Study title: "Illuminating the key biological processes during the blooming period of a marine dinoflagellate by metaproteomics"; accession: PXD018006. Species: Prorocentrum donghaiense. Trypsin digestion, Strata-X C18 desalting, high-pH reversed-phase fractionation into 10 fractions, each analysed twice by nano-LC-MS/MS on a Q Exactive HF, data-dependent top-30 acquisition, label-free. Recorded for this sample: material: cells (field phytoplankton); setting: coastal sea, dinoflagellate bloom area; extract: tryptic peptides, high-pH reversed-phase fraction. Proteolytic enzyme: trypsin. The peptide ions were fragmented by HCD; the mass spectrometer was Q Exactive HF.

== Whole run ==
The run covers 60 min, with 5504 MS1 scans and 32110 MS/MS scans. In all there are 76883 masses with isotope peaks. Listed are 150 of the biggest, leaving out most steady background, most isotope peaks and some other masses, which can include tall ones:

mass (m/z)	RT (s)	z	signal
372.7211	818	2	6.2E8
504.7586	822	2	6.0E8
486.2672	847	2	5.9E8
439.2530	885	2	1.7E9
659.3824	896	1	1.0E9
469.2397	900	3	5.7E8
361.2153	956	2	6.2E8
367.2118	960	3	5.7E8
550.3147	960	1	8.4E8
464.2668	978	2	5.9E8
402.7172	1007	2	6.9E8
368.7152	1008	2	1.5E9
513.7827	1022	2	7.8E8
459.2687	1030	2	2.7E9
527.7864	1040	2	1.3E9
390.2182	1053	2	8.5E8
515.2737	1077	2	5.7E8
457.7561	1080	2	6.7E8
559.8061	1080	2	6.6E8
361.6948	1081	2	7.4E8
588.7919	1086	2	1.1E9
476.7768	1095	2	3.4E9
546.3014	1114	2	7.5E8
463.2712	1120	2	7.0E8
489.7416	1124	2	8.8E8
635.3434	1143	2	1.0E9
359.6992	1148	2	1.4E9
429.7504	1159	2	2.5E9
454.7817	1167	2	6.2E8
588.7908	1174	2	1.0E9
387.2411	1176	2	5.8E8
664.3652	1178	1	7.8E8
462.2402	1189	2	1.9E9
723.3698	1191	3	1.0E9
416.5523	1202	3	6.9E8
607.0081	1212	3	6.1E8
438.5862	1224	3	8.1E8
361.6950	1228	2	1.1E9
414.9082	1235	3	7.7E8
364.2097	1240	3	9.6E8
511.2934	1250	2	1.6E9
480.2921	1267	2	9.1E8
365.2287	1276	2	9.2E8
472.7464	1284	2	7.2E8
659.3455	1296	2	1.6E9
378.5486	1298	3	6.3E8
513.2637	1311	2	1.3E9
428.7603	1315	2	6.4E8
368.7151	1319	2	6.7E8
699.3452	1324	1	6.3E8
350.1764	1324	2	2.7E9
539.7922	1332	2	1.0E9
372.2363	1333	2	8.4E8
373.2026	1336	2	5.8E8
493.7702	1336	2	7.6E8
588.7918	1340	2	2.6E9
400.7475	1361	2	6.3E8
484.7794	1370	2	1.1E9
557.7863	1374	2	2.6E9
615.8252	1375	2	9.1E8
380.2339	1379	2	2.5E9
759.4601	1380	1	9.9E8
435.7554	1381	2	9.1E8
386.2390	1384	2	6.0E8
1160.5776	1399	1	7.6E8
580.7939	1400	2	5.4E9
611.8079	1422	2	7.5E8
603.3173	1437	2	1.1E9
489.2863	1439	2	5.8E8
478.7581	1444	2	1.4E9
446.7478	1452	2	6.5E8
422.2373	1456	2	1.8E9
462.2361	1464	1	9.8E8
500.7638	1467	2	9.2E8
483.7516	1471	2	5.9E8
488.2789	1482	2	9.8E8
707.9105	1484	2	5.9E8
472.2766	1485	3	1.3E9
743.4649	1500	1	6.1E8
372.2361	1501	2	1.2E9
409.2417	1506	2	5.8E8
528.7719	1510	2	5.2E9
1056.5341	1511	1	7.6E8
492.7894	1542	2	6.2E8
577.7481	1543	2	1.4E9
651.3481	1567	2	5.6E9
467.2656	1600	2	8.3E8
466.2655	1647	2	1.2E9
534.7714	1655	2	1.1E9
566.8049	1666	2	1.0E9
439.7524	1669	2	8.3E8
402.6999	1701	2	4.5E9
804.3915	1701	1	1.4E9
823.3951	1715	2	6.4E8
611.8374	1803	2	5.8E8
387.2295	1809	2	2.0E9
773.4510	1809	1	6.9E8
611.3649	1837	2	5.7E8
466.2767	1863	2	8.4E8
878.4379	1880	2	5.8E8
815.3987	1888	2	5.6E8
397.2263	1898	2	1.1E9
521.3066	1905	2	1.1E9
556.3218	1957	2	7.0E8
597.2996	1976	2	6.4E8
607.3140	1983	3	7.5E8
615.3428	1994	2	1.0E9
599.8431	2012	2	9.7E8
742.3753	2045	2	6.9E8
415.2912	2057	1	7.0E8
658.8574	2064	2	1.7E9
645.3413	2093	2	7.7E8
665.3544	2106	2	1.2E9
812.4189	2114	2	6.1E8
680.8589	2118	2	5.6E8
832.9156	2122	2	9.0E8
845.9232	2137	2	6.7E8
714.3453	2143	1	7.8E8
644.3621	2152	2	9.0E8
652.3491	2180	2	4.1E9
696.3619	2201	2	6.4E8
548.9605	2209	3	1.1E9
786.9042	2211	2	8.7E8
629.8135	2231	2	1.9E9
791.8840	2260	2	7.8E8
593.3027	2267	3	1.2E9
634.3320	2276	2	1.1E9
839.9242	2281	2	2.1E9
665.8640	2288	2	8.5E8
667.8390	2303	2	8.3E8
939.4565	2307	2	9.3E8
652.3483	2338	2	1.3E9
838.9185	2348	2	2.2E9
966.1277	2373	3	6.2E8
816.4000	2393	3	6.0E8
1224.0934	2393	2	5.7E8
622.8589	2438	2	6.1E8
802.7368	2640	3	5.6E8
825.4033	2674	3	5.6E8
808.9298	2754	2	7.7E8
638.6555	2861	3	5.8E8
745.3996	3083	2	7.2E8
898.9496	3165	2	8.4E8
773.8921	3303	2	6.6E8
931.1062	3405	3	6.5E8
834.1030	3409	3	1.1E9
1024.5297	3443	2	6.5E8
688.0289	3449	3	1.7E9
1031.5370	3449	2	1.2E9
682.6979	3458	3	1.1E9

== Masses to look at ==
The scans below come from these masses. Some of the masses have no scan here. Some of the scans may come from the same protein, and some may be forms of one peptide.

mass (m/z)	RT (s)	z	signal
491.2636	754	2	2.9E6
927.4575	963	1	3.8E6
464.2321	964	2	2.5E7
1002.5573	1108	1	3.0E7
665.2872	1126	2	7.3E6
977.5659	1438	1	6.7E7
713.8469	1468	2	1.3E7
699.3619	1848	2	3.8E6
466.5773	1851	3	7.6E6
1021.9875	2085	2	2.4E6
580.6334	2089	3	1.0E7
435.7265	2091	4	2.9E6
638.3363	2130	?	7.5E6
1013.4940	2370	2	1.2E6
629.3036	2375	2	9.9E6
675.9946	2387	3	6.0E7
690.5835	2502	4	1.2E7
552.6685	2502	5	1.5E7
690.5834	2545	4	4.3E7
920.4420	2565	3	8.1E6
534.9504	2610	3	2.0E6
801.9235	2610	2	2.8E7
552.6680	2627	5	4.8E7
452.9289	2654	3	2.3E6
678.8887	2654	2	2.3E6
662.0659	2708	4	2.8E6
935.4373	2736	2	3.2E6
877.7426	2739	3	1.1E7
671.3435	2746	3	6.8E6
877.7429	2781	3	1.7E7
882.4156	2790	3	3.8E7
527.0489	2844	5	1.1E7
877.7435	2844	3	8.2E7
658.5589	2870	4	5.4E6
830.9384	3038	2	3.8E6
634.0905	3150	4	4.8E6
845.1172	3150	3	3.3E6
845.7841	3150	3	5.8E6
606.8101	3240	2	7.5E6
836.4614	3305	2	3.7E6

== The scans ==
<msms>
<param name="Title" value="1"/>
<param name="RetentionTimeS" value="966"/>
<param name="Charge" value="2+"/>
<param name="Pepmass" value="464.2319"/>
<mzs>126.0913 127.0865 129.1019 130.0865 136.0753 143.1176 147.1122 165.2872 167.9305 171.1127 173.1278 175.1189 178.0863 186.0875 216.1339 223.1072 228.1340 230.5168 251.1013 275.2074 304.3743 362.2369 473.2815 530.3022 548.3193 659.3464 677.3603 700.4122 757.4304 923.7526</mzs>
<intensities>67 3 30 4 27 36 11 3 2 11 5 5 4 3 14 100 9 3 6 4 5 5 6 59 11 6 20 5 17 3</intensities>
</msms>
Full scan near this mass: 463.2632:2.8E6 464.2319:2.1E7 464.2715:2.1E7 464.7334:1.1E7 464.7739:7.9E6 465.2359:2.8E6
Sequence: SYEWSKK
ID confidence: 98%
Other contenders: none close
Source protein: Ribosomal protein L37 (PCOR1329_LOCUS45905, A0ABN9U7J2, Prorocentrum cordatum)
Peaks accounted for:
- y1-H2O, 129.1019
- y1-NH3, 130.0865
- immonium Y, 136.0753
- y1, 147.1122
- internal-SK, 216.1339
- a2, 223.1072
- b2, 251.1013
- y2, 275.2074
- y3, 362.2369
- y4-H2O, 530.3022
- y4, 548.3193
- y5-H2O, 659.3464
- y5, 677.3603

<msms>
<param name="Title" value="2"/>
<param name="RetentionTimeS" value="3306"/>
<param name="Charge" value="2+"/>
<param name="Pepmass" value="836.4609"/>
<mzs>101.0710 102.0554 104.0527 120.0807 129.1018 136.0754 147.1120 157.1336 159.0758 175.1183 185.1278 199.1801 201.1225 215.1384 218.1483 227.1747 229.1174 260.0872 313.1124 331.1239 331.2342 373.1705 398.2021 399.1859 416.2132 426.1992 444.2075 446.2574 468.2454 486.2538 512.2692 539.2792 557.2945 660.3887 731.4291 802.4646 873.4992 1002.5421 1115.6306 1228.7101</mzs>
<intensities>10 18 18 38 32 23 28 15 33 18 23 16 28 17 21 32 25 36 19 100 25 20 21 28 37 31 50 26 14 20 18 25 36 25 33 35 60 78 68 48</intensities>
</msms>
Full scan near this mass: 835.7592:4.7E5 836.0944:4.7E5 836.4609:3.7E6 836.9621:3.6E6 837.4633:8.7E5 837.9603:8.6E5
Sequence: unidentified

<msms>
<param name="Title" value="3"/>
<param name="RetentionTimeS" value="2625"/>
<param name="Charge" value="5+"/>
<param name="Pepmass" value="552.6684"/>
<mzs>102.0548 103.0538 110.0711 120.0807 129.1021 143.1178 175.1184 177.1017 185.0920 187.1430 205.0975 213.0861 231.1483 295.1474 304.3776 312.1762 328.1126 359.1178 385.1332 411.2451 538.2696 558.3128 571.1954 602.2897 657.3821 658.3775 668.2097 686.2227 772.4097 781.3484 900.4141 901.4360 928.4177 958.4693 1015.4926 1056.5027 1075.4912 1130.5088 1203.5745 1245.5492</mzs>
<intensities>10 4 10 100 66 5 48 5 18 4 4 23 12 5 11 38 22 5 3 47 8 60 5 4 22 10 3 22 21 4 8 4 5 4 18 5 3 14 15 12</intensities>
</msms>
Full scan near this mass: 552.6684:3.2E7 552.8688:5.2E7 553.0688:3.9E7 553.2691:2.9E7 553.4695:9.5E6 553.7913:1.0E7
Sequence: not identified

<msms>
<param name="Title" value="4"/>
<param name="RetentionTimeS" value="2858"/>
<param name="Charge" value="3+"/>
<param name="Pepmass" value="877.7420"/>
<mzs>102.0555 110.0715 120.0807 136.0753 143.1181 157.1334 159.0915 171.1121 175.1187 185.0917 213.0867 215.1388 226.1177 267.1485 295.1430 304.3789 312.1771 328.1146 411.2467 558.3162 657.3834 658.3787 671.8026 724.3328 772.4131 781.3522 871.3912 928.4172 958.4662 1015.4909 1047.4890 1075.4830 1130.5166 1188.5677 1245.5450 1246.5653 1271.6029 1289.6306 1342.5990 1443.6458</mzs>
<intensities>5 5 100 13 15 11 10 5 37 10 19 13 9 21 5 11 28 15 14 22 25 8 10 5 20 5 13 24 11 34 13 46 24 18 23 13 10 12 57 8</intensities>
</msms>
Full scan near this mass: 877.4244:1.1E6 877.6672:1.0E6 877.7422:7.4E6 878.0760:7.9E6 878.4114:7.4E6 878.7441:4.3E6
Sequence: unidentified

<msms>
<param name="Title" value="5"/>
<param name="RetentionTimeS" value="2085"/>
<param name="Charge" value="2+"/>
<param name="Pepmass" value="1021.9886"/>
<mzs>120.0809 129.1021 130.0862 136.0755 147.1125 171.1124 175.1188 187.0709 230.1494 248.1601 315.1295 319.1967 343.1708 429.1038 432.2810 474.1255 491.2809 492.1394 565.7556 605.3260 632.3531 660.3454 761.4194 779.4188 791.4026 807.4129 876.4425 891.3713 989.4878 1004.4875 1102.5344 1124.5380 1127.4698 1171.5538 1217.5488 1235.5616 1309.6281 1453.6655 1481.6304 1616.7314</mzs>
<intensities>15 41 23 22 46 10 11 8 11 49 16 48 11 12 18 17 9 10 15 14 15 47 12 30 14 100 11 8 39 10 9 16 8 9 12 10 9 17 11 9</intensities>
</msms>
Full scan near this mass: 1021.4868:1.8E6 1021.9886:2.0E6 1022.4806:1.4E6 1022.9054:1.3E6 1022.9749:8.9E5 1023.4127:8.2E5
Sequence: RGEFGIFPM[+15.9949]DDNNTLATK selected as M+1
ID confidence: 90%
Other contenders: RGEFGIFP[+15.9949]MDDNNTLATK selected as M+1, 5%
The site of the modification is ambiguous.
Source protein: Triosephosphate isomerase (PCOR1329_LOCUS83535, A0ABN9Y8M7, Prorocentrum cordatum)
Peaks accounted for under the best match:
- immonium F, 120.0809
- y1-H2O, 129.1021
- y1-NH3, 130.0862
- y1, 147.1125
- internal-GI, 171.1124
- internal-GE, 187.0709
- y2-H2O, 230.1494
- y2, 248.1601
- y3, 319.1967
- b3, 343.1708
- y4, 432.2810
- internal-M[+15.9949]DDN, 492.1394
- a6, 632.3531
- b6, 660.3454
- y7, 761.4194
- a7, 779.4188
- b7, 807.4129
- y8, 876.4425
- prec-CH4SO^2, 989.4878
- b10-CH4SO, 1102.5344
- y11-CH4SO, 1171.5538
- y11-H2O, 1217.5488
- y11, 1235.5616

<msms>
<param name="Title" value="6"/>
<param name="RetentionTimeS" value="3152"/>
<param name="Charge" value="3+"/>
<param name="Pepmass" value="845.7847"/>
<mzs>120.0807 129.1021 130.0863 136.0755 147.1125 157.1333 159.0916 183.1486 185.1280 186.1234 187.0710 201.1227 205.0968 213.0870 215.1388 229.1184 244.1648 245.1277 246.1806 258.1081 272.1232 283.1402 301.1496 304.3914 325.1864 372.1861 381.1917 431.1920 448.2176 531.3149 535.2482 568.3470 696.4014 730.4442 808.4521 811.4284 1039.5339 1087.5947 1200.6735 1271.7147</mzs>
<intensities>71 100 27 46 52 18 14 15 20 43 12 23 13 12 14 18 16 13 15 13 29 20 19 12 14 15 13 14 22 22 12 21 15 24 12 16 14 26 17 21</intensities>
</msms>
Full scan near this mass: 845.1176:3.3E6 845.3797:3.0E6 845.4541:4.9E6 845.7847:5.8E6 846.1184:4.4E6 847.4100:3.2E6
Sequence: GKDAYEVGDLTLALDEIAKGEVVK selected as M+2
ID confidence: 90%
Other contenders: none close
Source protein: Peptidylprolyl isomerase (PCOR1329_LOCUS45233, A0ABN9U4X6, Prorocentrum cordatum)
Peaks accounted for:
- y1-H2O, 129.1021
- y1-NH3, 130.0863
- immonium Y, 136.0755
- y1, 147.1125
- b2, 186.1234
- y2, 246.1806
- internal-VGD, 272.1232
- b3-H2O, 283.1402
- b3, 301.1496
- b4, 372.1861
- y5, 531.3149
- b5, 535.2482
- y7, 730.4442
- y10, 1087.5947
- y11, 1200.6735
- y12, 1271.7147

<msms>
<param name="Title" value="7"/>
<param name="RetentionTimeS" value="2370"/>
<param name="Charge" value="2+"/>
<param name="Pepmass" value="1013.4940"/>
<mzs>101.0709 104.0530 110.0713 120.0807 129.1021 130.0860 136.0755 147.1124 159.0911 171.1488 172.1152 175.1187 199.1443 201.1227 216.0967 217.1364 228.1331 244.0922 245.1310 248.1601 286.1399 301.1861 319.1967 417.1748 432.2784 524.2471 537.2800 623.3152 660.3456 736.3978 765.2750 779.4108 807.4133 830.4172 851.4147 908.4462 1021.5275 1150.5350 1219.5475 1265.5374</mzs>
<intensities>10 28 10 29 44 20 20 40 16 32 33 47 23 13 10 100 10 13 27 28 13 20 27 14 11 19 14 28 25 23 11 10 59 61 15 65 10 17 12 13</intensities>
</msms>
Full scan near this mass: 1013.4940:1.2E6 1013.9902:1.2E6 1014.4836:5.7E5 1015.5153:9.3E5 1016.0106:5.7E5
Sequence: RGEFGIFPMDDNNTLATK
ID confidence: 90%
Other contenders: none close
Source protein: Triosephosphate isomerase (PCOR1329_LOCUS83535, A0ABN9Y8M7, Prorocentrum cordatum)
Peaks accounted for:
- immonium M, 104.0530
- immonium F, 120.0807
- y1-H2O, 129.1021
- y1-NH3, 130.0860
- y1, 147.1124
- y2, 248.1601
- y3-H2O, 301.1861
- y3, 319.1967
- y4, 432.2784
- b6, 660.3456
- b7, 807.4133
- b10, 1150.5350
- y11, 1219.5475

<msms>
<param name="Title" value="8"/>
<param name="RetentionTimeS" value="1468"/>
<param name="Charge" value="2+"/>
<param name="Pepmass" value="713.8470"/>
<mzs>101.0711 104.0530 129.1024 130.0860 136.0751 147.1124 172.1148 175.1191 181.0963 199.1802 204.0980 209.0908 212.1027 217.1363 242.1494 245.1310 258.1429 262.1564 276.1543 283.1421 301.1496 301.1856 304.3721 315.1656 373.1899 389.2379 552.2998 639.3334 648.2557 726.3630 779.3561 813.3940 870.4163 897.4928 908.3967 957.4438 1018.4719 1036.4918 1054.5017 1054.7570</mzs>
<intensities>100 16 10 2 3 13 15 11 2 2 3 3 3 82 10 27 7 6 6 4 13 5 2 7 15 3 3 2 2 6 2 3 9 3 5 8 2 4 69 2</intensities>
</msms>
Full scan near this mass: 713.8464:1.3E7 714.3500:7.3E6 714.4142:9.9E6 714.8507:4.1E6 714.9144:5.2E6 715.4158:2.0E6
Sequence: MLQPSGSSSYLEK
ID confidence: 99%
Other contenders: none close
Source protein: ER membrane protein complex subunit 7 beta-sandwich domain-containing protein (PCOR1329_LOCUS78257, A0ABN9XMX5, Prorocentrum cordatum)
Peaks accounted for:
- immonium Q, 101.0711
- immonium M, 104.0530
- y1-H2O, 129.1024
- y1-NH3, 130.0860
- immonium Y, 136.0751
- y1, 147.1124
- a2, 217.1363
- internal-LQ, 242.1494
- b2, 245.1310
- y2-H2O, 258.1429
- y2, 276.1543
- b3, 373.1899
- y3, 389.2379
- y4, 552.2998
- y5, 639.3334
- y6, 726.3630
- y7, 813.3940
- y8, 870.4163
- y9, 957.4438
- y10-H2O, 1036.4918
- y10, 1054.5017

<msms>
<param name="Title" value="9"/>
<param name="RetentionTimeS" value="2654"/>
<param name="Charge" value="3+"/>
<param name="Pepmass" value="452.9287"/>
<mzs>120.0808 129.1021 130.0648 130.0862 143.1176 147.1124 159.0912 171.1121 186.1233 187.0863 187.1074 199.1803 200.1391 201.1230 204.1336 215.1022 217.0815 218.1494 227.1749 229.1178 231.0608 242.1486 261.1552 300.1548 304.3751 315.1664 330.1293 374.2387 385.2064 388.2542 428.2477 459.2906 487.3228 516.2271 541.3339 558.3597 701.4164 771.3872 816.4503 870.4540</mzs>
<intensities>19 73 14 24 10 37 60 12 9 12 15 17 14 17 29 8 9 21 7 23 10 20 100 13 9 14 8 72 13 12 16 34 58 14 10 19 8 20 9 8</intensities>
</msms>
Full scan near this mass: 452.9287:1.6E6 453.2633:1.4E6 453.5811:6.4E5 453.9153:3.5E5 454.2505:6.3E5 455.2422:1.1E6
Sequence: AKDLIDDVLLGGK
ID confidence: 99%
Other contenders: none close
Source protein: Uncharacterized protein (PCOR1329_LOCUS55085, A0ABN9V913, Prorocentrum cordatum)
Peaks accounted for:
- y1-H2O, 129.1021
- y1-NH3, 130.0862
- internal-LG-CO, 143.1176
- y1, 147.1124
- internal-LG, 171.1121
- y2-H2O, 186.1233
- y2-NH3, 187.1074
- internal-LI-CO, 199.1803
- b2, 200.1391
- internal-DL-CO, 201.1230
- y2, 204.1336
- internal-DV, 215.1022
- internal-LI, 227.1749
- internal-DL, 229.1178
- internal-DD, 231.0608
- y3, 261.1552
- b3, 315.1664
- internal-DDV, 330.1293
- y4, 374.2387
- b4, 428.2477
- y5, 487.3228
- b5, 541.3339
- y7, 701.4164
- b7, 771.3872
- y8, 816.4503
- b8, 870.4540

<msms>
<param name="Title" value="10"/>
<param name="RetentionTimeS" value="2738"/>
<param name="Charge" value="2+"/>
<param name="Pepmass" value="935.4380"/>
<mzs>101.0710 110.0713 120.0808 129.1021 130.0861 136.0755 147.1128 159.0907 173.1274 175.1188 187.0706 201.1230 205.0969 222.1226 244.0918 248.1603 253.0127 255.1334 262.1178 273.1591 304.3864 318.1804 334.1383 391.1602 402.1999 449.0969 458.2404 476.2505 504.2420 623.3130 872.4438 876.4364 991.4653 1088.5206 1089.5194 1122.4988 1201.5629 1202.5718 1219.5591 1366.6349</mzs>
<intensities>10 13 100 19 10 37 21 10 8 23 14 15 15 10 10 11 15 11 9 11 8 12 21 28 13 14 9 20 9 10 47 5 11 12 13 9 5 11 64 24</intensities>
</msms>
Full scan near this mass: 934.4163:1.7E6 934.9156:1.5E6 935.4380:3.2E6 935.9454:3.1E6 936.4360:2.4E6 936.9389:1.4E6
Compared with scan 7, the neutral mass is about 156.11 Da lighter. The peaks in common include scan 7's y1, y2 and y11. Shifted by that mass: that scan's b6 to 504.2420 (b5 here).
Sequence: GEFGIFPMDDNNTLATK
ID confidence: 99%
Other contenders: none close
Source protein: Triosephosphate isomerase (PCOR1329_LOCUS83535, A0ABN9Y8M7, Prorocentrum cordatum)
Peaks accounted for:
- immonium F, 120.0808
- y1-H2O, 129.1021
- y1-NH3, 130.0861
- y1, 147.1128
- b2, 187.0706
- internal-FG, 205.0969
- y2, 248.1603
- internal-FGI, 318.1804
- b3, 334.1383
- b4, 391.1602
- a5, 476.2505
- b5, 504.2420
- y8, 876.4364
- y9, 991.4653
- y10, 1122.4988
- y11-H2O, 1201.5629
- y11, 1219.5591
- y12, 1366.6349

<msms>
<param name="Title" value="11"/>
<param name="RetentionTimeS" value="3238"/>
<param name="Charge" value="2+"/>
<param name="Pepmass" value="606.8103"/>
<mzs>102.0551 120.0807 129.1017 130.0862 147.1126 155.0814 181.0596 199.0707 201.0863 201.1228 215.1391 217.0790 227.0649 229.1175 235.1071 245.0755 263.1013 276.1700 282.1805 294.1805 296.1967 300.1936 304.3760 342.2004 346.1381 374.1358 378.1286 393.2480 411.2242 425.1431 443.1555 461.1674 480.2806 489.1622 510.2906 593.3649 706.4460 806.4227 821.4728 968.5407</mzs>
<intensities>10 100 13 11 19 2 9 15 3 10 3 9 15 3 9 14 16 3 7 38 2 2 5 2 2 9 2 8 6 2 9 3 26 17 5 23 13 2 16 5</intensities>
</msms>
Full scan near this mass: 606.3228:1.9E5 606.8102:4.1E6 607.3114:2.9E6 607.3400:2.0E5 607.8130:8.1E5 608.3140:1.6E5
Sequence: EDFDILSVFK
ID confidence: 99%
Other contenders: none close
Source protein: ER membrane protein complex subunit 7 beta-sandwich domain-containing protein (PCOR1329_LOCUS78257, A0ABN9XMX5, Prorocentrum cordatum)
Peaks accounted for:
- a1, 102.0551
- immonium F, 120.0807
- y1-H2O, 129.1017
- y1-NH3, 130.0862
- y1, 147.1126
- internal-LS, 201.1228
- a2, 217.0790
- b2-H2O, 227.0649
- internal-DI, 229.1175
- internal-DF-CO, 235.1071
- b2, 245.0755
- internal-DF, 263.1013
- y2-H2O, 276.1700
- y2, 294.1805
- internal-DIL, 342.2004
- b3-H2O, 374.1358
- internal-DFD, 378.1286
- y3, 393.2480
- y4, 480.2806
- b4-H2O, 489.1622
- y5, 593.3649
- y6, 706.4460
- y7, 821.4728
- y8, 968.5407

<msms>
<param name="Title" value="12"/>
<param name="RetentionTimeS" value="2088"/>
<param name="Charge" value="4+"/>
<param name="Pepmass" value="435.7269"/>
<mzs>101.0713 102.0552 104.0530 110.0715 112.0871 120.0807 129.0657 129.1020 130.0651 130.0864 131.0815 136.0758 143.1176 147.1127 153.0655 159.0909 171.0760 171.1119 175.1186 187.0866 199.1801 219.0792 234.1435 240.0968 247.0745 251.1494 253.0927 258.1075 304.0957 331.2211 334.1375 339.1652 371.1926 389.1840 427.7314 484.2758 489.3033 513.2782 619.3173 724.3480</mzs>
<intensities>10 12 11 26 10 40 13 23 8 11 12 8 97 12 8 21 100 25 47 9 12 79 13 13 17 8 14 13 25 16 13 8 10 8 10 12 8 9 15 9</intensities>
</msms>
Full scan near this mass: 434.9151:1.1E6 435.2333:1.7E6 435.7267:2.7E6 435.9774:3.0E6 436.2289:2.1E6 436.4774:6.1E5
Sequence: DMGIEQVLIGHSERR
ID confidence: 99%
Other contenders: none close
Source protein: Triosephosphate isomerase (PCOR1329_LOCUS83535, A0ABN9Y8M7, Prorocentrum cordatum)
Peaks accounted for:
- immonium Q, 101.0713
- immonium E, 102.0552
- immonium M, 104.0530
- immonium H, 110.0715
- immonium R-NH3, 112.0871
- y1, 175.1186
- a2, 219.0792
- b2, 247.0745
- b3, 304.0957
- y2, 331.2211
- y6^2, 371.1926
- y7^2, 427.7314
- y8^2, 484.2758
- y6-NH3, 724.3480

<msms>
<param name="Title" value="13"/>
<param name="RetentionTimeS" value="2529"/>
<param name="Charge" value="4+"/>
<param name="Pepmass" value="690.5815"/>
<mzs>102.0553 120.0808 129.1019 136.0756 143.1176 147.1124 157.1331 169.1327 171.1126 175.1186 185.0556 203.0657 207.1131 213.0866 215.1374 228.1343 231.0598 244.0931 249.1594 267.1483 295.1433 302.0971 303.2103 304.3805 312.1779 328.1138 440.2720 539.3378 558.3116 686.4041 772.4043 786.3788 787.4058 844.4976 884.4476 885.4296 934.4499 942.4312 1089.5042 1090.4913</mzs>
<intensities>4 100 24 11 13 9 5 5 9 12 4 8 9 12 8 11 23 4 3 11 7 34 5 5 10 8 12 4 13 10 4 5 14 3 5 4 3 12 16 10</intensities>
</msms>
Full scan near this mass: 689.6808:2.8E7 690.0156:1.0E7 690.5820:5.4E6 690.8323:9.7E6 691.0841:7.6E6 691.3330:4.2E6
Sequence: not identified

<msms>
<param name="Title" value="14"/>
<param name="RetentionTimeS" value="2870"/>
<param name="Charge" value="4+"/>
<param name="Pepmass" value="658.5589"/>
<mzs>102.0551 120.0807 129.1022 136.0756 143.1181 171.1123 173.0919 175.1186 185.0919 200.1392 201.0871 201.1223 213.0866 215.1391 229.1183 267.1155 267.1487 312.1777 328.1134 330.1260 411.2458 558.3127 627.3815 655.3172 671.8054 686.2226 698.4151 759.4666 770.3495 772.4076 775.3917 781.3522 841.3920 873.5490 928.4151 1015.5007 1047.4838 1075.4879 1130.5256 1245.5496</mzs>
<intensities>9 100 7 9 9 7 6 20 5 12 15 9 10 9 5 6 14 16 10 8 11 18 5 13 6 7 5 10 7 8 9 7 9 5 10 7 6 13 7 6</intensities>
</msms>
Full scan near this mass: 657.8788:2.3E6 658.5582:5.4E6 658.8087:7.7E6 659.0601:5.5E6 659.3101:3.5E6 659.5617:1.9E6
Sequence: no reliable match

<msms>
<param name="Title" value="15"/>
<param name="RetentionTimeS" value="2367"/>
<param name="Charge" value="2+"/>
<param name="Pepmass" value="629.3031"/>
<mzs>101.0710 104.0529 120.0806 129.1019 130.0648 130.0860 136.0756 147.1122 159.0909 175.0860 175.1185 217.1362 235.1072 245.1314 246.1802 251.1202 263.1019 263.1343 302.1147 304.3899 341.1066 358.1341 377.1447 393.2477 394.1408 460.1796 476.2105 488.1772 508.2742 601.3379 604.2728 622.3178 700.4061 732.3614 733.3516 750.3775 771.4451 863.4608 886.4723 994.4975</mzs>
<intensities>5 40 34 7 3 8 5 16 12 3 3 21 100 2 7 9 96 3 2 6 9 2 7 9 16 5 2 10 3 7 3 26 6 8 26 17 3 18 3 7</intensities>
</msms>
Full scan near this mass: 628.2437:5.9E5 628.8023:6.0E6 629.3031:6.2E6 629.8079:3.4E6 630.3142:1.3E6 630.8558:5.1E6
Sequence: DFMIQGGDFVK selected as M+1
ID confidence: 99%
Other contenders: none close
Source protein: peptidylprolyl isomerase (PCOR1329_LOCUS5908, A0ABN9PTU8, Prorocentrum cordatum)
Peaks accounted for:
- immonium Q, 101.0710
- immonium M, 104.0529
- immonium F, 120.0806
- y1-H2O, 129.1019
- y1-NH3, 130.0860
- y1, 147.1122
- internal-MI-CO, 217.1362
- a2, 235.1072
- internal-MI, 245.1314
- y2, 246.1802
- b2, 263.1019
- internal-QGGD, 358.1341
- internal-GGDF, 377.1447
- y3, 393.2477
- b3, 394.1408
- y4, 508.2742
- y6, 622.3178
- y7-H2O, 732.3614
- y7-NH3, 733.3516
- y7, 750.3775
- y8, 863.4608
- y9, 994.4975

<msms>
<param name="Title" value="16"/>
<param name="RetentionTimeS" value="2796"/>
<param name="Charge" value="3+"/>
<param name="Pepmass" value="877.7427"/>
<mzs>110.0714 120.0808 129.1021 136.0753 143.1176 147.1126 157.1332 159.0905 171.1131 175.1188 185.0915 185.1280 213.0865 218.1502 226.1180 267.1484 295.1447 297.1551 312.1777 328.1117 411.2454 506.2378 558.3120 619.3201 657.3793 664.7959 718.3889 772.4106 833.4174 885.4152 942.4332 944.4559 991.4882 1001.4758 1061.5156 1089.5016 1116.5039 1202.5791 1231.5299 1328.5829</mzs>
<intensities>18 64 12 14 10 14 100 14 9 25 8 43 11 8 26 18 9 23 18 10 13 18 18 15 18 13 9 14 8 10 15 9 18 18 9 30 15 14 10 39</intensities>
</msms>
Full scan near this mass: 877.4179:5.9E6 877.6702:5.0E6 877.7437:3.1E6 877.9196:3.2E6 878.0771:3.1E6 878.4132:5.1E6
Sequence: FFED[+14.0157]KGFGFITPDDGGDDVFVHR
ID confidence: 35%
Other contenders: FFE[+14.0157]DKGFGFITPDDGGDDVFVHR, 30%; FFEDK[+14.0157]GFGFITPDDGGDDVFVHR, 20%
The site of the modification is ambiguous.
Source protein: CSD domain-containing protein (PCOR1329_LOCUS19197, A0ABN9WJX9, Prorocentrum cordatum)
Peaks accounted for under the best match:
- immonium H, 110.0714
- immonium F, 120.0808
- y1, 175.1188
- internal-PD-CO, 185.0915
- internal-PD, 213.0865
- a2, 267.1484
- b2, 295.1447
- y2, 312.1777
- internal-PDD, 328.1117
- y3, 411.2454
- y4, 558.3120
- y5, 657.3793
- y12^2, 664.7959
- y6, 772.4106
- b7, 885.4152
- b8, 942.4332
- y8, 944.4559
- y9, 1001.4758
- b9, 1089.5016
- y10, 1116.5039
- b10, 1202.5791
- y11, 1231.5299
- y12, 1328.5829

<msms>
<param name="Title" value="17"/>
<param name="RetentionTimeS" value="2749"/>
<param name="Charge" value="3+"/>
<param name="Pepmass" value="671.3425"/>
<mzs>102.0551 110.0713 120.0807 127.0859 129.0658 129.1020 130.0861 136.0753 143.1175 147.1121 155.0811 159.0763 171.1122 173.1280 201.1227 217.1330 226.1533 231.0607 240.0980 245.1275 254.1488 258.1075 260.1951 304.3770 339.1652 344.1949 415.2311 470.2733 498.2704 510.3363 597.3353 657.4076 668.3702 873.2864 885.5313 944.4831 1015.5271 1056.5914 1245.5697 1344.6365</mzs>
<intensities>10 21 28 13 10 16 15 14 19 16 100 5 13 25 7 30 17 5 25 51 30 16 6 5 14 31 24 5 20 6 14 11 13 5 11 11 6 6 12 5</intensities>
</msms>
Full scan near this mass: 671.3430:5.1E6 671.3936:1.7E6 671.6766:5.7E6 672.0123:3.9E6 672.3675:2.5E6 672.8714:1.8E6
Sequence: PGVPFVAVDDADGDFHILK
ID confidence: 99%
Other contenders: none close
Source protein: Hexosyltransferase (PCOR1329_LOCUS66337, A0ABN9WGX6, Prorocentrum cordatum)
Peaks accounted for:
- immonium H, 110.0713
- immonium F, 120.0807
- a2, 127.0859
- y1-H2O, 129.1020
- y1-NH3, 130.0861
- internal-VA-CO, 143.1175
- y1, 147.1121
- b2, 155.0811
- internal-VA, 171.1122
- internal-PF-CO, 217.1330
- a3, 226.1533
- internal-DD, 231.0607
- internal-PF, 245.1275
- b3, 254.1488
- y2, 260.1951
- internal-VPF, 344.1949
- y7^2, 415.2311
- a5, 470.2733
- b5, 498.2704
- y4, 510.3363
- b6, 597.3353
- y5, 657.4076
- b7, 668.3702
- y8, 944.4831
- y9, 1015.5271
- y11, 1245.5697
- y12, 1344.6365

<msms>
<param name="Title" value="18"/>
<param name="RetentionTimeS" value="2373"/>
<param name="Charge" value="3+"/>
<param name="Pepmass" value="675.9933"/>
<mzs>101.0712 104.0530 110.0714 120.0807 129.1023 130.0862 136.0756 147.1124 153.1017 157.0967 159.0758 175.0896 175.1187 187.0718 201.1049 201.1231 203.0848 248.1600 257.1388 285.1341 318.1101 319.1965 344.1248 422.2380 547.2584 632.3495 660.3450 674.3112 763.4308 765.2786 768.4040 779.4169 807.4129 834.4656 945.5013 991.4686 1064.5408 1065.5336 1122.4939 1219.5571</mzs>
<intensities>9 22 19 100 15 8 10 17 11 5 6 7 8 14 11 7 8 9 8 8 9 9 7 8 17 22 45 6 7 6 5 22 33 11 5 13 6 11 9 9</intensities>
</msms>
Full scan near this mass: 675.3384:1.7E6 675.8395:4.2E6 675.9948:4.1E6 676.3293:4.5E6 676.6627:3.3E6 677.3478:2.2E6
Same neutral mass as scan 7, in a different charge state and at about the same time. Recurring here: that scan's b6, b7, y1, y2, y3 and y11.
Sequence: RGEFGIFPMDDNNTLATK
ID confidence: 90%
Other contenders: none close
Source protein: Triosephosphate isomerase (PCOR1329_LOCUS83535, A0ABN9Y8M7, Prorocentrum cordatum)
Peaks accounted for:
- immonium M, 104.0530
- immonium F, 120.0807
- y1-H2O, 129.1023
- y1-NH3, 130.0862
- y1, 147.1124
- internal-GE-CO, 159.0758
- internal-GE, 187.0718
- y2, 248.1600
- y3, 319.1965
- internal-PMD, 344.1248
- b5, 547.2584
- a6, 632.3495
- b6, 660.3450
- a7, 779.4169
- b7, 807.4129
- y9, 991.4686
- y11, 1219.5571

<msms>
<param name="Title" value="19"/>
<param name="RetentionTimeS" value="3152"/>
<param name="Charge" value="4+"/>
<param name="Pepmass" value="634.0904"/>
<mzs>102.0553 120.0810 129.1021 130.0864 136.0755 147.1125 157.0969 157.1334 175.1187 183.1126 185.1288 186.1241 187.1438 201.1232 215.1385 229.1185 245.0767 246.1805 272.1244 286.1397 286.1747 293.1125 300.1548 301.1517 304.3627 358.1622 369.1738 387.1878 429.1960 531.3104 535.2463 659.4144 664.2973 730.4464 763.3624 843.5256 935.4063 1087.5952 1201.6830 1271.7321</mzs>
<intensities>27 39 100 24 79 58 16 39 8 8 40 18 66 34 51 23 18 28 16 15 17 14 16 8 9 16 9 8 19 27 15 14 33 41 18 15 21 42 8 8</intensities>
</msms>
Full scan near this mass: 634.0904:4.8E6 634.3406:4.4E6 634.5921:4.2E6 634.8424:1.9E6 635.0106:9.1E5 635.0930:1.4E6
Sequence: GKDAYEVGDLTLALDEIAKGEVVK
ID confidence: 99%
Other contenders: none close
Source protein: Peptidylprolyl isomerase (PCOR1329_LOCUS45233, A0ABN9U4X6, Prorocentrum cordatum)
Peaks accounted for:
- immonium E, 102.0553
- y1-H2O, 129.1021
- y1-NH3, 130.0864
- immonium Y, 136.0755
- y1, 147.1125
- internal-VG, 157.0969
- internal-LA-CO, 157.1334
- internal-LA, 185.1288
- b2, 186.1241
- internal-LT-CO, 187.1438
- internal-EV-CO, 201.1232
- internal-LT, 215.1385
- internal-EV, 229.1185
- internal-DE, 245.0767
- y2, 246.1805
- internal-VGD, 272.1244
- internal-EVG, 286.1397
- internal-TLA, 286.1747
- internal-YE, 293.1125
- internal-ALD, 300.1548
- b3, 301.1517
- internal-LDE, 358.1622
- internal-GDLT, 387.1878
- internal-ALDE, 429.1960
- y5, 531.3104
- b5, 535.2463
- y6, 659.4144
- b6, 664.2973
- y7, 730.4464
- b7, 763.3624
- y8, 843.5256
- b9, 935.4063
- y10, 1087.5952
- y12, 1271.7321

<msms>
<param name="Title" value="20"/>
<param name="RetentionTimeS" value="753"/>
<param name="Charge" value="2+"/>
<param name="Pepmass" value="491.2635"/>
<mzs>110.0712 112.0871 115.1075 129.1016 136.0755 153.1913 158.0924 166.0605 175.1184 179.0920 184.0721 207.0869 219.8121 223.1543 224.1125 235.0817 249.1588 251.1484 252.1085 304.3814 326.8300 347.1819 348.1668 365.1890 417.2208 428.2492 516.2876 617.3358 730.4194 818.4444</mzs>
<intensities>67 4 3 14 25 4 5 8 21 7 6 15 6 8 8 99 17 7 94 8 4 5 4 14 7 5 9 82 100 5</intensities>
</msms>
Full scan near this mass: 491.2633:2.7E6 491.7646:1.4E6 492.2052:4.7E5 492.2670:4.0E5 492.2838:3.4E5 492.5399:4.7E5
Sequence: NHLTVNQR
ID confidence: 99%
Other contenders: none close
Source protein: Rubisco LSMT substrate-binding domain-containing protein (PCOR1329_LOCUS13215, A0ABN9QQH0, Prorocentrum cordatum)
Peaks accounted for:
- immonium H, 110.0712
- immonium R-NH3, 112.0871
- y1-NH3, 158.0924
- y1, 175.1184
- internal-HL-CO, 223.1543
- a2, 224.1125
- b2-NH3, 235.0817
- internal-HL, 251.1484
- b2, 252.1085
- b3-H2O, 347.1819
- b3-NH3, 348.1668
- b3, 365.1890
- y3, 417.2208
- internal-LTVN, 428.2492
- y4, 516.2876
- y5, 617.3358
- y6, 730.4194

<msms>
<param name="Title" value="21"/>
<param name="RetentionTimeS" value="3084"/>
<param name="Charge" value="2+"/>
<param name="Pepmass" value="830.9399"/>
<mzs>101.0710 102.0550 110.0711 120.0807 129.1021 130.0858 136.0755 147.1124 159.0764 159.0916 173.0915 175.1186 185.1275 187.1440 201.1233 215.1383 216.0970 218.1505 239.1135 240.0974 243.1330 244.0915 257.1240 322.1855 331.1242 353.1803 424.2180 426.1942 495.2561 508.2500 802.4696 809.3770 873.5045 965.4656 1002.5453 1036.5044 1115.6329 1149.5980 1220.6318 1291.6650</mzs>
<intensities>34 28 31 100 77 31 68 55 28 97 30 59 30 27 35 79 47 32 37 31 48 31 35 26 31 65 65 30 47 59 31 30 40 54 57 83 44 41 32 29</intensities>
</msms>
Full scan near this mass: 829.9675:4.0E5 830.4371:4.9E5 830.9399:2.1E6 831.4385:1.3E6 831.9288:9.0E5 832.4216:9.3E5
Sequence: ASGDTLLEAAATLDLAK selected as M+1
ID confidence: 99%
Other contenders: none close
Source protein: Uncharacterized protein (PCOR1329_LOCUS71116, A0ABN9WW18, Prorocentrum cordatum)
Peaks accounted for:
- immonium E, 102.0550
- y1-H2O, 129.1021
- y1-NH3, 130.0858
- y1, 147.1124
- b2, 159.0764
- y2-NH3, 201.1233
- b3, 216.0970
- y2, 218.1505
- b4, 331.1242
- y8, 802.4696
- y9, 873.5045
- y10, 1002.5453
- y11, 1115.6329

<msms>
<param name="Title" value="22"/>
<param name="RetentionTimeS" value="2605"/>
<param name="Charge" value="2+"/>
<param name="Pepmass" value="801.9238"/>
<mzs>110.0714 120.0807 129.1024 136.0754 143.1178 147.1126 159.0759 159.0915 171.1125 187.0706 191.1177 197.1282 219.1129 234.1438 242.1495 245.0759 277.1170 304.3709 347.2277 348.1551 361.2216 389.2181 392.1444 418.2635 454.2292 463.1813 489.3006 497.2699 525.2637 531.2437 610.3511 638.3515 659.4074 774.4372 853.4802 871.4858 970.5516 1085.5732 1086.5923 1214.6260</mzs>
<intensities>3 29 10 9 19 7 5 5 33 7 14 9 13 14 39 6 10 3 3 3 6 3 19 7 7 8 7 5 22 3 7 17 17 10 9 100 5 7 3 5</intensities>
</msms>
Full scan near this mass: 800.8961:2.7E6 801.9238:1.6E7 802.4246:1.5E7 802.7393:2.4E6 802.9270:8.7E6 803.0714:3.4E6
Sequence: GIAFEDVPN[+0.9840]GLAALSK
ID confidence: 99%
Other contenders: none close
Source protein: Uncharacterized protein (PCOR1329_LOCUS79069, A0ABN9XVI2, Prorocentrum cordatum)
Peaks accounted for:
- immonium F, 120.0807
- y1-H2O, 129.1024
- a2, 143.1178
- y1, 147.1126
- b2, 171.1125
- internal-AF-CO, 191.1177
- internal-VP, 197.1282
- internal-AF, 219.1129
- y2, 234.1438
- b3, 242.1495
- internal-ED, 245.0759
- internal-FE, 277.1170
- y3, 347.2277
- internal-AFE, 348.1551
- a4, 361.2216
- b4, 389.2181
- internal-FED, 392.1444
- y4, 418.2635
- internal-PN[+0.9840]GLA, 454.2292
- internal-AFED, 463.1813
- y5, 489.3006
- internal-PN[+0.9840]GLAA, 525.2637
- y7, 659.4074
- y8, 774.4372
- y9-H2O, 853.4802
- y9, 871.4858
- y10, 970.5516
- y11, 1085.5732
- y12, 1214.6260

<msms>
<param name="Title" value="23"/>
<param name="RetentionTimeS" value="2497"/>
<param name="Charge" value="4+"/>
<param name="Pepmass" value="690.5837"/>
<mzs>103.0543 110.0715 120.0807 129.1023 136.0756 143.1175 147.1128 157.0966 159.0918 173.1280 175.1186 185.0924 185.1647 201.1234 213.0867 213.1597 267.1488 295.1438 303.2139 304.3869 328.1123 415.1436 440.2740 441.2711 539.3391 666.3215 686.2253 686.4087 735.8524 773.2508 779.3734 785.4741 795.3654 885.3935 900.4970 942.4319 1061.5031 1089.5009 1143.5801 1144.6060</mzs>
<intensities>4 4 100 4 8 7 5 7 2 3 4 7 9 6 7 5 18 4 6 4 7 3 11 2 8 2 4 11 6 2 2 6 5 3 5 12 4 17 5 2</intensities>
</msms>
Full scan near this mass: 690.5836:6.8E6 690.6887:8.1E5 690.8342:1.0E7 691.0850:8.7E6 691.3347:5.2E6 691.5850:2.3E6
Sequence: no confident match

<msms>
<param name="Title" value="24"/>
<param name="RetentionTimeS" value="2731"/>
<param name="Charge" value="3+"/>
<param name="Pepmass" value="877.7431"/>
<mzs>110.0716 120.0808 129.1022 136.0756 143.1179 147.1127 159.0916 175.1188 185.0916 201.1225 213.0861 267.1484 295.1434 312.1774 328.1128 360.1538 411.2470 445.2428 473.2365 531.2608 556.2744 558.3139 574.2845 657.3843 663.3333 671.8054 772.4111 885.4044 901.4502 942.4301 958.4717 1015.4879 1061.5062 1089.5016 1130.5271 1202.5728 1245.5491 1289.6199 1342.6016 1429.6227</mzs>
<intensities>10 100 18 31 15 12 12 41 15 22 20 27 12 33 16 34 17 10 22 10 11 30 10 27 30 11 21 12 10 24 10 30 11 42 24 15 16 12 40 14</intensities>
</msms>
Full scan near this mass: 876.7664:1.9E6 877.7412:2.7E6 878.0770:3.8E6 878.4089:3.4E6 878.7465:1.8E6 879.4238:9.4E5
Sequence: unassigned

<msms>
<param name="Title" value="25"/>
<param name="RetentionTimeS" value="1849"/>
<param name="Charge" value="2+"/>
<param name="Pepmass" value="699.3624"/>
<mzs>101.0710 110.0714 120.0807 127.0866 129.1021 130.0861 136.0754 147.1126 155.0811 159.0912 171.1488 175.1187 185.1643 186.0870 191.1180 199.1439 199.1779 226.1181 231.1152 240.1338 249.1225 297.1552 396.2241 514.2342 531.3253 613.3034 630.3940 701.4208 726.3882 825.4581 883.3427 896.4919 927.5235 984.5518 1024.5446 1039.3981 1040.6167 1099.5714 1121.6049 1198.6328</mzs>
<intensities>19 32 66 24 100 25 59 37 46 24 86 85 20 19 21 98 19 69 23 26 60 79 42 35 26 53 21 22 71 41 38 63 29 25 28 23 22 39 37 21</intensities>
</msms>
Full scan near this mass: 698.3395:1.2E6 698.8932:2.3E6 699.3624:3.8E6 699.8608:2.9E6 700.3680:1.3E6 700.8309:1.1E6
Sequence: EFPGAAVIVSHDR
ID confidence: 99%
Other contenders: none close
Source protein: ABC transporter domain-containing protein (PCOR1329_LOCUS19083, A0ABN9RCJ6, Prorocentrum cordatum)
Peaks accounted for:
- immonium H, 110.0714
- immonium F, 120.0807
- y1, 175.1187
- internal-PGA, 226.1181
- a2, 249.1225
- internal-PGAA, 297.1552
- internal-PGAAV, 396.2241
- y4, 514.2342
- y5, 613.3034
- y6, 726.3882
- y7, 825.4581
- y8, 896.4919
- y10, 1024.5446
- y11, 1121.6049

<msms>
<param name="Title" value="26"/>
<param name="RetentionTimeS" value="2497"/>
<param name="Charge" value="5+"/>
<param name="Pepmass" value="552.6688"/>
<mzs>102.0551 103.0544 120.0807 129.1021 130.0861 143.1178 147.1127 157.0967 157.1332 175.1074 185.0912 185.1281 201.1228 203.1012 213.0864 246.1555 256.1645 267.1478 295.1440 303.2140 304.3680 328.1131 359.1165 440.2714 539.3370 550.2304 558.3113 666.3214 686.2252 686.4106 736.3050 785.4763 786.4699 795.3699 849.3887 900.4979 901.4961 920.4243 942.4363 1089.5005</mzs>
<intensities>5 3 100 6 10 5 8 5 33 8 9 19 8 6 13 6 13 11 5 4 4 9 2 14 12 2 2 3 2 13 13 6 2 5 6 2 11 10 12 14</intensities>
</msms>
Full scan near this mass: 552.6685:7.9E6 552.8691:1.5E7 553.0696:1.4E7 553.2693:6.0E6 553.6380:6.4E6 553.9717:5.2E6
Sequence: FFED[+14.0157]KGFGFITPDDGGDDVFVHRK
ID confidence: 15%
Other contenders: FFE[+14.0157]DKGFGFITPDDGGDDVFVHRK, 10%; FFEDK[+14.0157]GFGFITPDDGGDDVFVHRK, 10%; another sequence or form, 65%
The site of the modification is ambiguous.
Source protein: CSD domain-containing protein (PCOR1329_LOCUS19197, A0ABN9WJX9, Prorocentrum cordatum), if the peptide is right
Peaks accounted for under the best match:
- immonium E, 102.0551
- immonium F, 120.0807
- y1-H2O, 129.1021
- y1-NH3, 130.0861
- y1, 147.1127
- internal-PD-CO, 185.0912
- internal-PD, 213.0864
- a2, 267.1478
- b2, 295.1440
- y2, 303.2140
- internal-PDD, 328.1131
- y3, 440.2714
- y4, 539.3370
- y5, 686.4106
- y6, 785.4763
- y7, 900.4979
- b8, 942.4363
- b9, 1089.5005

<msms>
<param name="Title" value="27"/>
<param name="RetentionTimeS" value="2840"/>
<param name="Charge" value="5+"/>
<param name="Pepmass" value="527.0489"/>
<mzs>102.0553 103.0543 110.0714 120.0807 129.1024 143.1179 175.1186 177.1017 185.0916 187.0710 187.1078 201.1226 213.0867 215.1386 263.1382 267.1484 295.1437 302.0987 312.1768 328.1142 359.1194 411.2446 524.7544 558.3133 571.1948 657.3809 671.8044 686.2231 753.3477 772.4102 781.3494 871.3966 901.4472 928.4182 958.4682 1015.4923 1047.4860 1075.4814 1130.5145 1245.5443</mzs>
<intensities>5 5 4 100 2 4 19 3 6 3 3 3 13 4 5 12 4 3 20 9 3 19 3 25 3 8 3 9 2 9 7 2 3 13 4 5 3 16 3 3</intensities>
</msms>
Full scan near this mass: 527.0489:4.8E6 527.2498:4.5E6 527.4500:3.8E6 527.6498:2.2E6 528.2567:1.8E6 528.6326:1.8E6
Sequence: no confident match

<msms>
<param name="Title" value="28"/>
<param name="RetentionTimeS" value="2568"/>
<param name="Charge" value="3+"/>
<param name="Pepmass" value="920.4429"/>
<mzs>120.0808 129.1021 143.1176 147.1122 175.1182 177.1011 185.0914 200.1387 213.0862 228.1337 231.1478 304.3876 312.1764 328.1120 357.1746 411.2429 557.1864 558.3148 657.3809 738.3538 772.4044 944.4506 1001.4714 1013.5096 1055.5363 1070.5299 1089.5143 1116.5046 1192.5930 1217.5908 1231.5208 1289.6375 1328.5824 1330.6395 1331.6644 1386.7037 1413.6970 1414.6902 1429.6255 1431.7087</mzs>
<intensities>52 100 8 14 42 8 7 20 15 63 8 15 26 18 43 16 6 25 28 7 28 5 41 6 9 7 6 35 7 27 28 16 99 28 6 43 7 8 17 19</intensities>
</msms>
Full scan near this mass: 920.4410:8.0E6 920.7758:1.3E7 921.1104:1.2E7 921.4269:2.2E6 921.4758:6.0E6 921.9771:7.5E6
Sequence: KFFED[+14.0157]KGFGFITPDDGGDDVFVHR
ID confidence: 35%
Other contenders: KFFE[+14.0157]DKGFGFITPDDGGDDVFVHR, 30%; KFFEDK[+14.0157]GFGFITPDDGGDDVFVHR, 20%; another sequence or form, 15%
The site of the modification is ambiguous.
Source protein: CSD domain-containing protein (PCOR1329_LOCUS19197, A0ABN9WJX9, Prorocentrum cordatum)
Peaks accounted for under the best match:
- immonium F, 120.0808
- y1, 175.1182
- internal-PD-CO, 185.0914
- internal-PD, 213.0862
- y2, 312.1764
- internal-PDD, 328.1120
- y3, 411.2429
- y4, 558.3148
- y5, 657.3809
- y6, 772.4044
- y8, 944.4506
- y9, 1001.4714
- b8, 1013.5096
- b9, 1070.5299
- y10, 1116.5046
- b10, 1217.5908
- y11, 1231.5208
- y12, 1328.5824
- b12-H2O, 1413.6970
- b12-NH3, 1414.6902
- y13, 1429.6255
- b12, 1431.7087

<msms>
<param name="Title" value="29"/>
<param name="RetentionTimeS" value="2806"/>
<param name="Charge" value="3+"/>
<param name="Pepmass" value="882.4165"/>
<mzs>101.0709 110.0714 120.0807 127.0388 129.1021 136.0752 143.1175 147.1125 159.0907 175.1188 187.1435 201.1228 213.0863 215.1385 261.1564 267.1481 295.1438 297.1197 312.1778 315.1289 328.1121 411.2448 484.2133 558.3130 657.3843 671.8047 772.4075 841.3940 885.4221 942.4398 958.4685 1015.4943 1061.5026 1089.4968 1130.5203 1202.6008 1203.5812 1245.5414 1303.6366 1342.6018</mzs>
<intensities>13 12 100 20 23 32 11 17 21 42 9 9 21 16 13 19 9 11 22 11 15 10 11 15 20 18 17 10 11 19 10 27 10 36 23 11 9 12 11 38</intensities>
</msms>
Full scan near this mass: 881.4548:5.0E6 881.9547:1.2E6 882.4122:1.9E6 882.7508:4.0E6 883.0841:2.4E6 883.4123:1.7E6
Sequence: no peptide assigned

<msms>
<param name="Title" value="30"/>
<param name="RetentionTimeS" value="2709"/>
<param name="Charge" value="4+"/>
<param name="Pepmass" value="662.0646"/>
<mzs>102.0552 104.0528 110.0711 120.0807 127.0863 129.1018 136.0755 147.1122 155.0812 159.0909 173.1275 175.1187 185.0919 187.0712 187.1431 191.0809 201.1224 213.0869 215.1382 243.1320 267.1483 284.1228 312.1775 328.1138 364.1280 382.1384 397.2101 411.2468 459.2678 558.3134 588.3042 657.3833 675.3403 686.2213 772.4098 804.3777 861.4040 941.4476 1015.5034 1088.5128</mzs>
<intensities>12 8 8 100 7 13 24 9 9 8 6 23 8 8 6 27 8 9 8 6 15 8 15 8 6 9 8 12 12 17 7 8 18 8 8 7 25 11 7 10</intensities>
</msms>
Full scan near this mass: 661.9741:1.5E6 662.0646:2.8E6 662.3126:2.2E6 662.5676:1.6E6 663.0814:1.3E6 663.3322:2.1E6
Sequence: unassigned

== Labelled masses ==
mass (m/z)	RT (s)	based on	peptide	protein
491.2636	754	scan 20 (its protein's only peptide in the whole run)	NHLTVNQR	Rubisco LSMT substrate-binding domain-containing protein (A0ABN9QQH0) (rests on one peptide)
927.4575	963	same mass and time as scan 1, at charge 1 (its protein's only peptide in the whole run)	SYEWSKK	Ribosomal protein L37 (A0ABN9U7J2) (rests on one peptide)
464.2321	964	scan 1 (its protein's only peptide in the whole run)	SYEWSKK	Ribosomal protein L37 (A0ABN9U7J2) (rests on one peptide)
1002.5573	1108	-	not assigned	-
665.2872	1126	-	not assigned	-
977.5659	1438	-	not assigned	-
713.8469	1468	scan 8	MLQPSGSSSYLEK	ER membrane protein complex subunit 7 beta-sandwich domain-containing protein (A0ABN9XMX5)
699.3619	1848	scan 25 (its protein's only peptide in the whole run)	EFPGAAVIVSHDR	ABC transporter domain-containing protein (A0ABN9RCJ6) (rests on one peptide)
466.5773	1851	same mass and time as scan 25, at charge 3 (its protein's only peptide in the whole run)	EFPGAAVIVSHDR	ABC transporter domain-containing protein (A0ABN9RCJ6) (rests on one peptide)
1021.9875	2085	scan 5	RGEFGIFPM[+15.9949]DDNNTLATK selected as M+1 (site uncertain)	Triosephosphate isomerase (A0ABN9Y8M7)
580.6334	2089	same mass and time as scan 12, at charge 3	DMGIEQVLIGHSERR	Triosephosphate isomerase (A0ABN9Y8M7)
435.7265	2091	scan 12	DMGIEQVLIGHSERR	Triosephosphate isomerase (A0ABN9Y8M7)
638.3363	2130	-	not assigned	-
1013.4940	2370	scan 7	RGEFGIFPMDDNNTLATK	Triosephosphate isomerase (A0ABN9Y8M7)
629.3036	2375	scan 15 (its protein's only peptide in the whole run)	DFMIQGGDFVK selected as M+1	peptidylprolyl isomerase (A0ABN9PTU8) (rests on one peptide)
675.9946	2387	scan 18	RGEFGIFPMDDNNTLATK	Triosephosphate isomerase (A0ABN9Y8M7)
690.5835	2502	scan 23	not assigned	-
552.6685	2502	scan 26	FFED[+14.0157]KGFGFITPDDGGDDVFVHRK (only a guess)	CSD domain-containing protein (A0ABN9WJX9), if the peptide is right
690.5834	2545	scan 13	not assigned	-
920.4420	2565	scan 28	KFFED[+14.0157]KGFGFITPDDGGDDVFVHR (site uncertain)	CSD domain-containing protein (A0ABN9WJX9)
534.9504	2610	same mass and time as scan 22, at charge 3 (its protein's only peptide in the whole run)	GIAFEDVPN[+0.9840]GLAALSK	Uncharacterized protein (A0ABN9XVI2) (rests on one peptide)
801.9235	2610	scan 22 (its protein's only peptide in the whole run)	GIAFEDVPN[+0.9840]GLAALSK	Uncharacterized protein (A0ABN9XVI2) (rests on one peptide)
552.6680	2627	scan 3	not assigned	-
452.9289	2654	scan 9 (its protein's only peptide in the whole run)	AKDLIDDVLLGGK	Uncharacterized protein (A0ABN9V913) (rests on one peptide)
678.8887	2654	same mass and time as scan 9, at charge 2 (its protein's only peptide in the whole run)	AKDLIDDVLLGGK	Uncharacterized protein (A0ABN9V913) (rests on one peptide)
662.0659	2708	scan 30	not assigned	-
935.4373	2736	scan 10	GEFGIFPMDDNNTLATK	Triosephosphate isomerase (A0ABN9Y8M7)
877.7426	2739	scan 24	not assigned	-
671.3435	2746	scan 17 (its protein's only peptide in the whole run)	PGVPFVAVDDADGDFHILK	Hexosyltransferase (A0ABN9WGX6) (rests on one peptide)
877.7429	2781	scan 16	FFED[+14.0157]KGFGFITPDDGGDDVFVHR (site uncertain)	CSD domain-containing protein (A0ABN9WJX9)
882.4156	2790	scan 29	not assigned	-
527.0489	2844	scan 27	not assigned	-
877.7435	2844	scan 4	not assigned	-
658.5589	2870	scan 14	not assigned	-
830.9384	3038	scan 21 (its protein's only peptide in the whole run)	ASGDTLLEAAATLDLAK selected as M+1	Uncharacterized protein (A0ABN9WW18) (rests on one peptide)
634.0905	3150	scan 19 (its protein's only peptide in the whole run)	GKDAYEVGDLTLALDEIAKGEVVK	Peptidylprolyl isomerase (A0ABN9U4X6) (rests on one peptide)
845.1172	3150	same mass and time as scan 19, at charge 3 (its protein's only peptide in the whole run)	GKDAYEVGDLTLALDEIAKGEVVK	Peptidylprolyl isomerase (A0ABN9U4X6) (rests on one peptide)
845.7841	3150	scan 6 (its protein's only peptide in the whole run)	GKDAYEVGDLTLALDEIAKGEVVK selected as M+2	Peptidylprolyl isomerase (A0ABN9U4X6) (rests on one peptide)
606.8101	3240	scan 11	EDFDILSVFK	ER membrane protein complex subunit 7 beta-sandwich domain-containing protein (A0ABN9XMX5)
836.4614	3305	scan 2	not assigned	-

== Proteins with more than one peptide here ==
- Scans 5, 7, 10, 12 and 18: 3 peptides of Triosephosphate isomerase (PCOR1329_LOCUS83535, A0ABN9Y8M7, Prorocentrum cordatum). These scans cover residues 146-177 of its 247 residues.
- Scans 8 and 11: 2 peptides of ER membrane protein complex subunit 7 beta-sandwich domain-containing protein (PCOR1329_LOCUS78257, A0ABN9XMX5, Prorocentrum cordatum). These scans cover residues 159-171 and 173-182 of its 226 residues.
- Scans 16 and 28: 2 peptides of CSD domain-containing protein (PCOR1329_LOCUS19197, A0ABN9WJX9, Prorocentrum cordatum). These scans cover residues 8-31 of its 99 residues. Scan 26 may belong here too.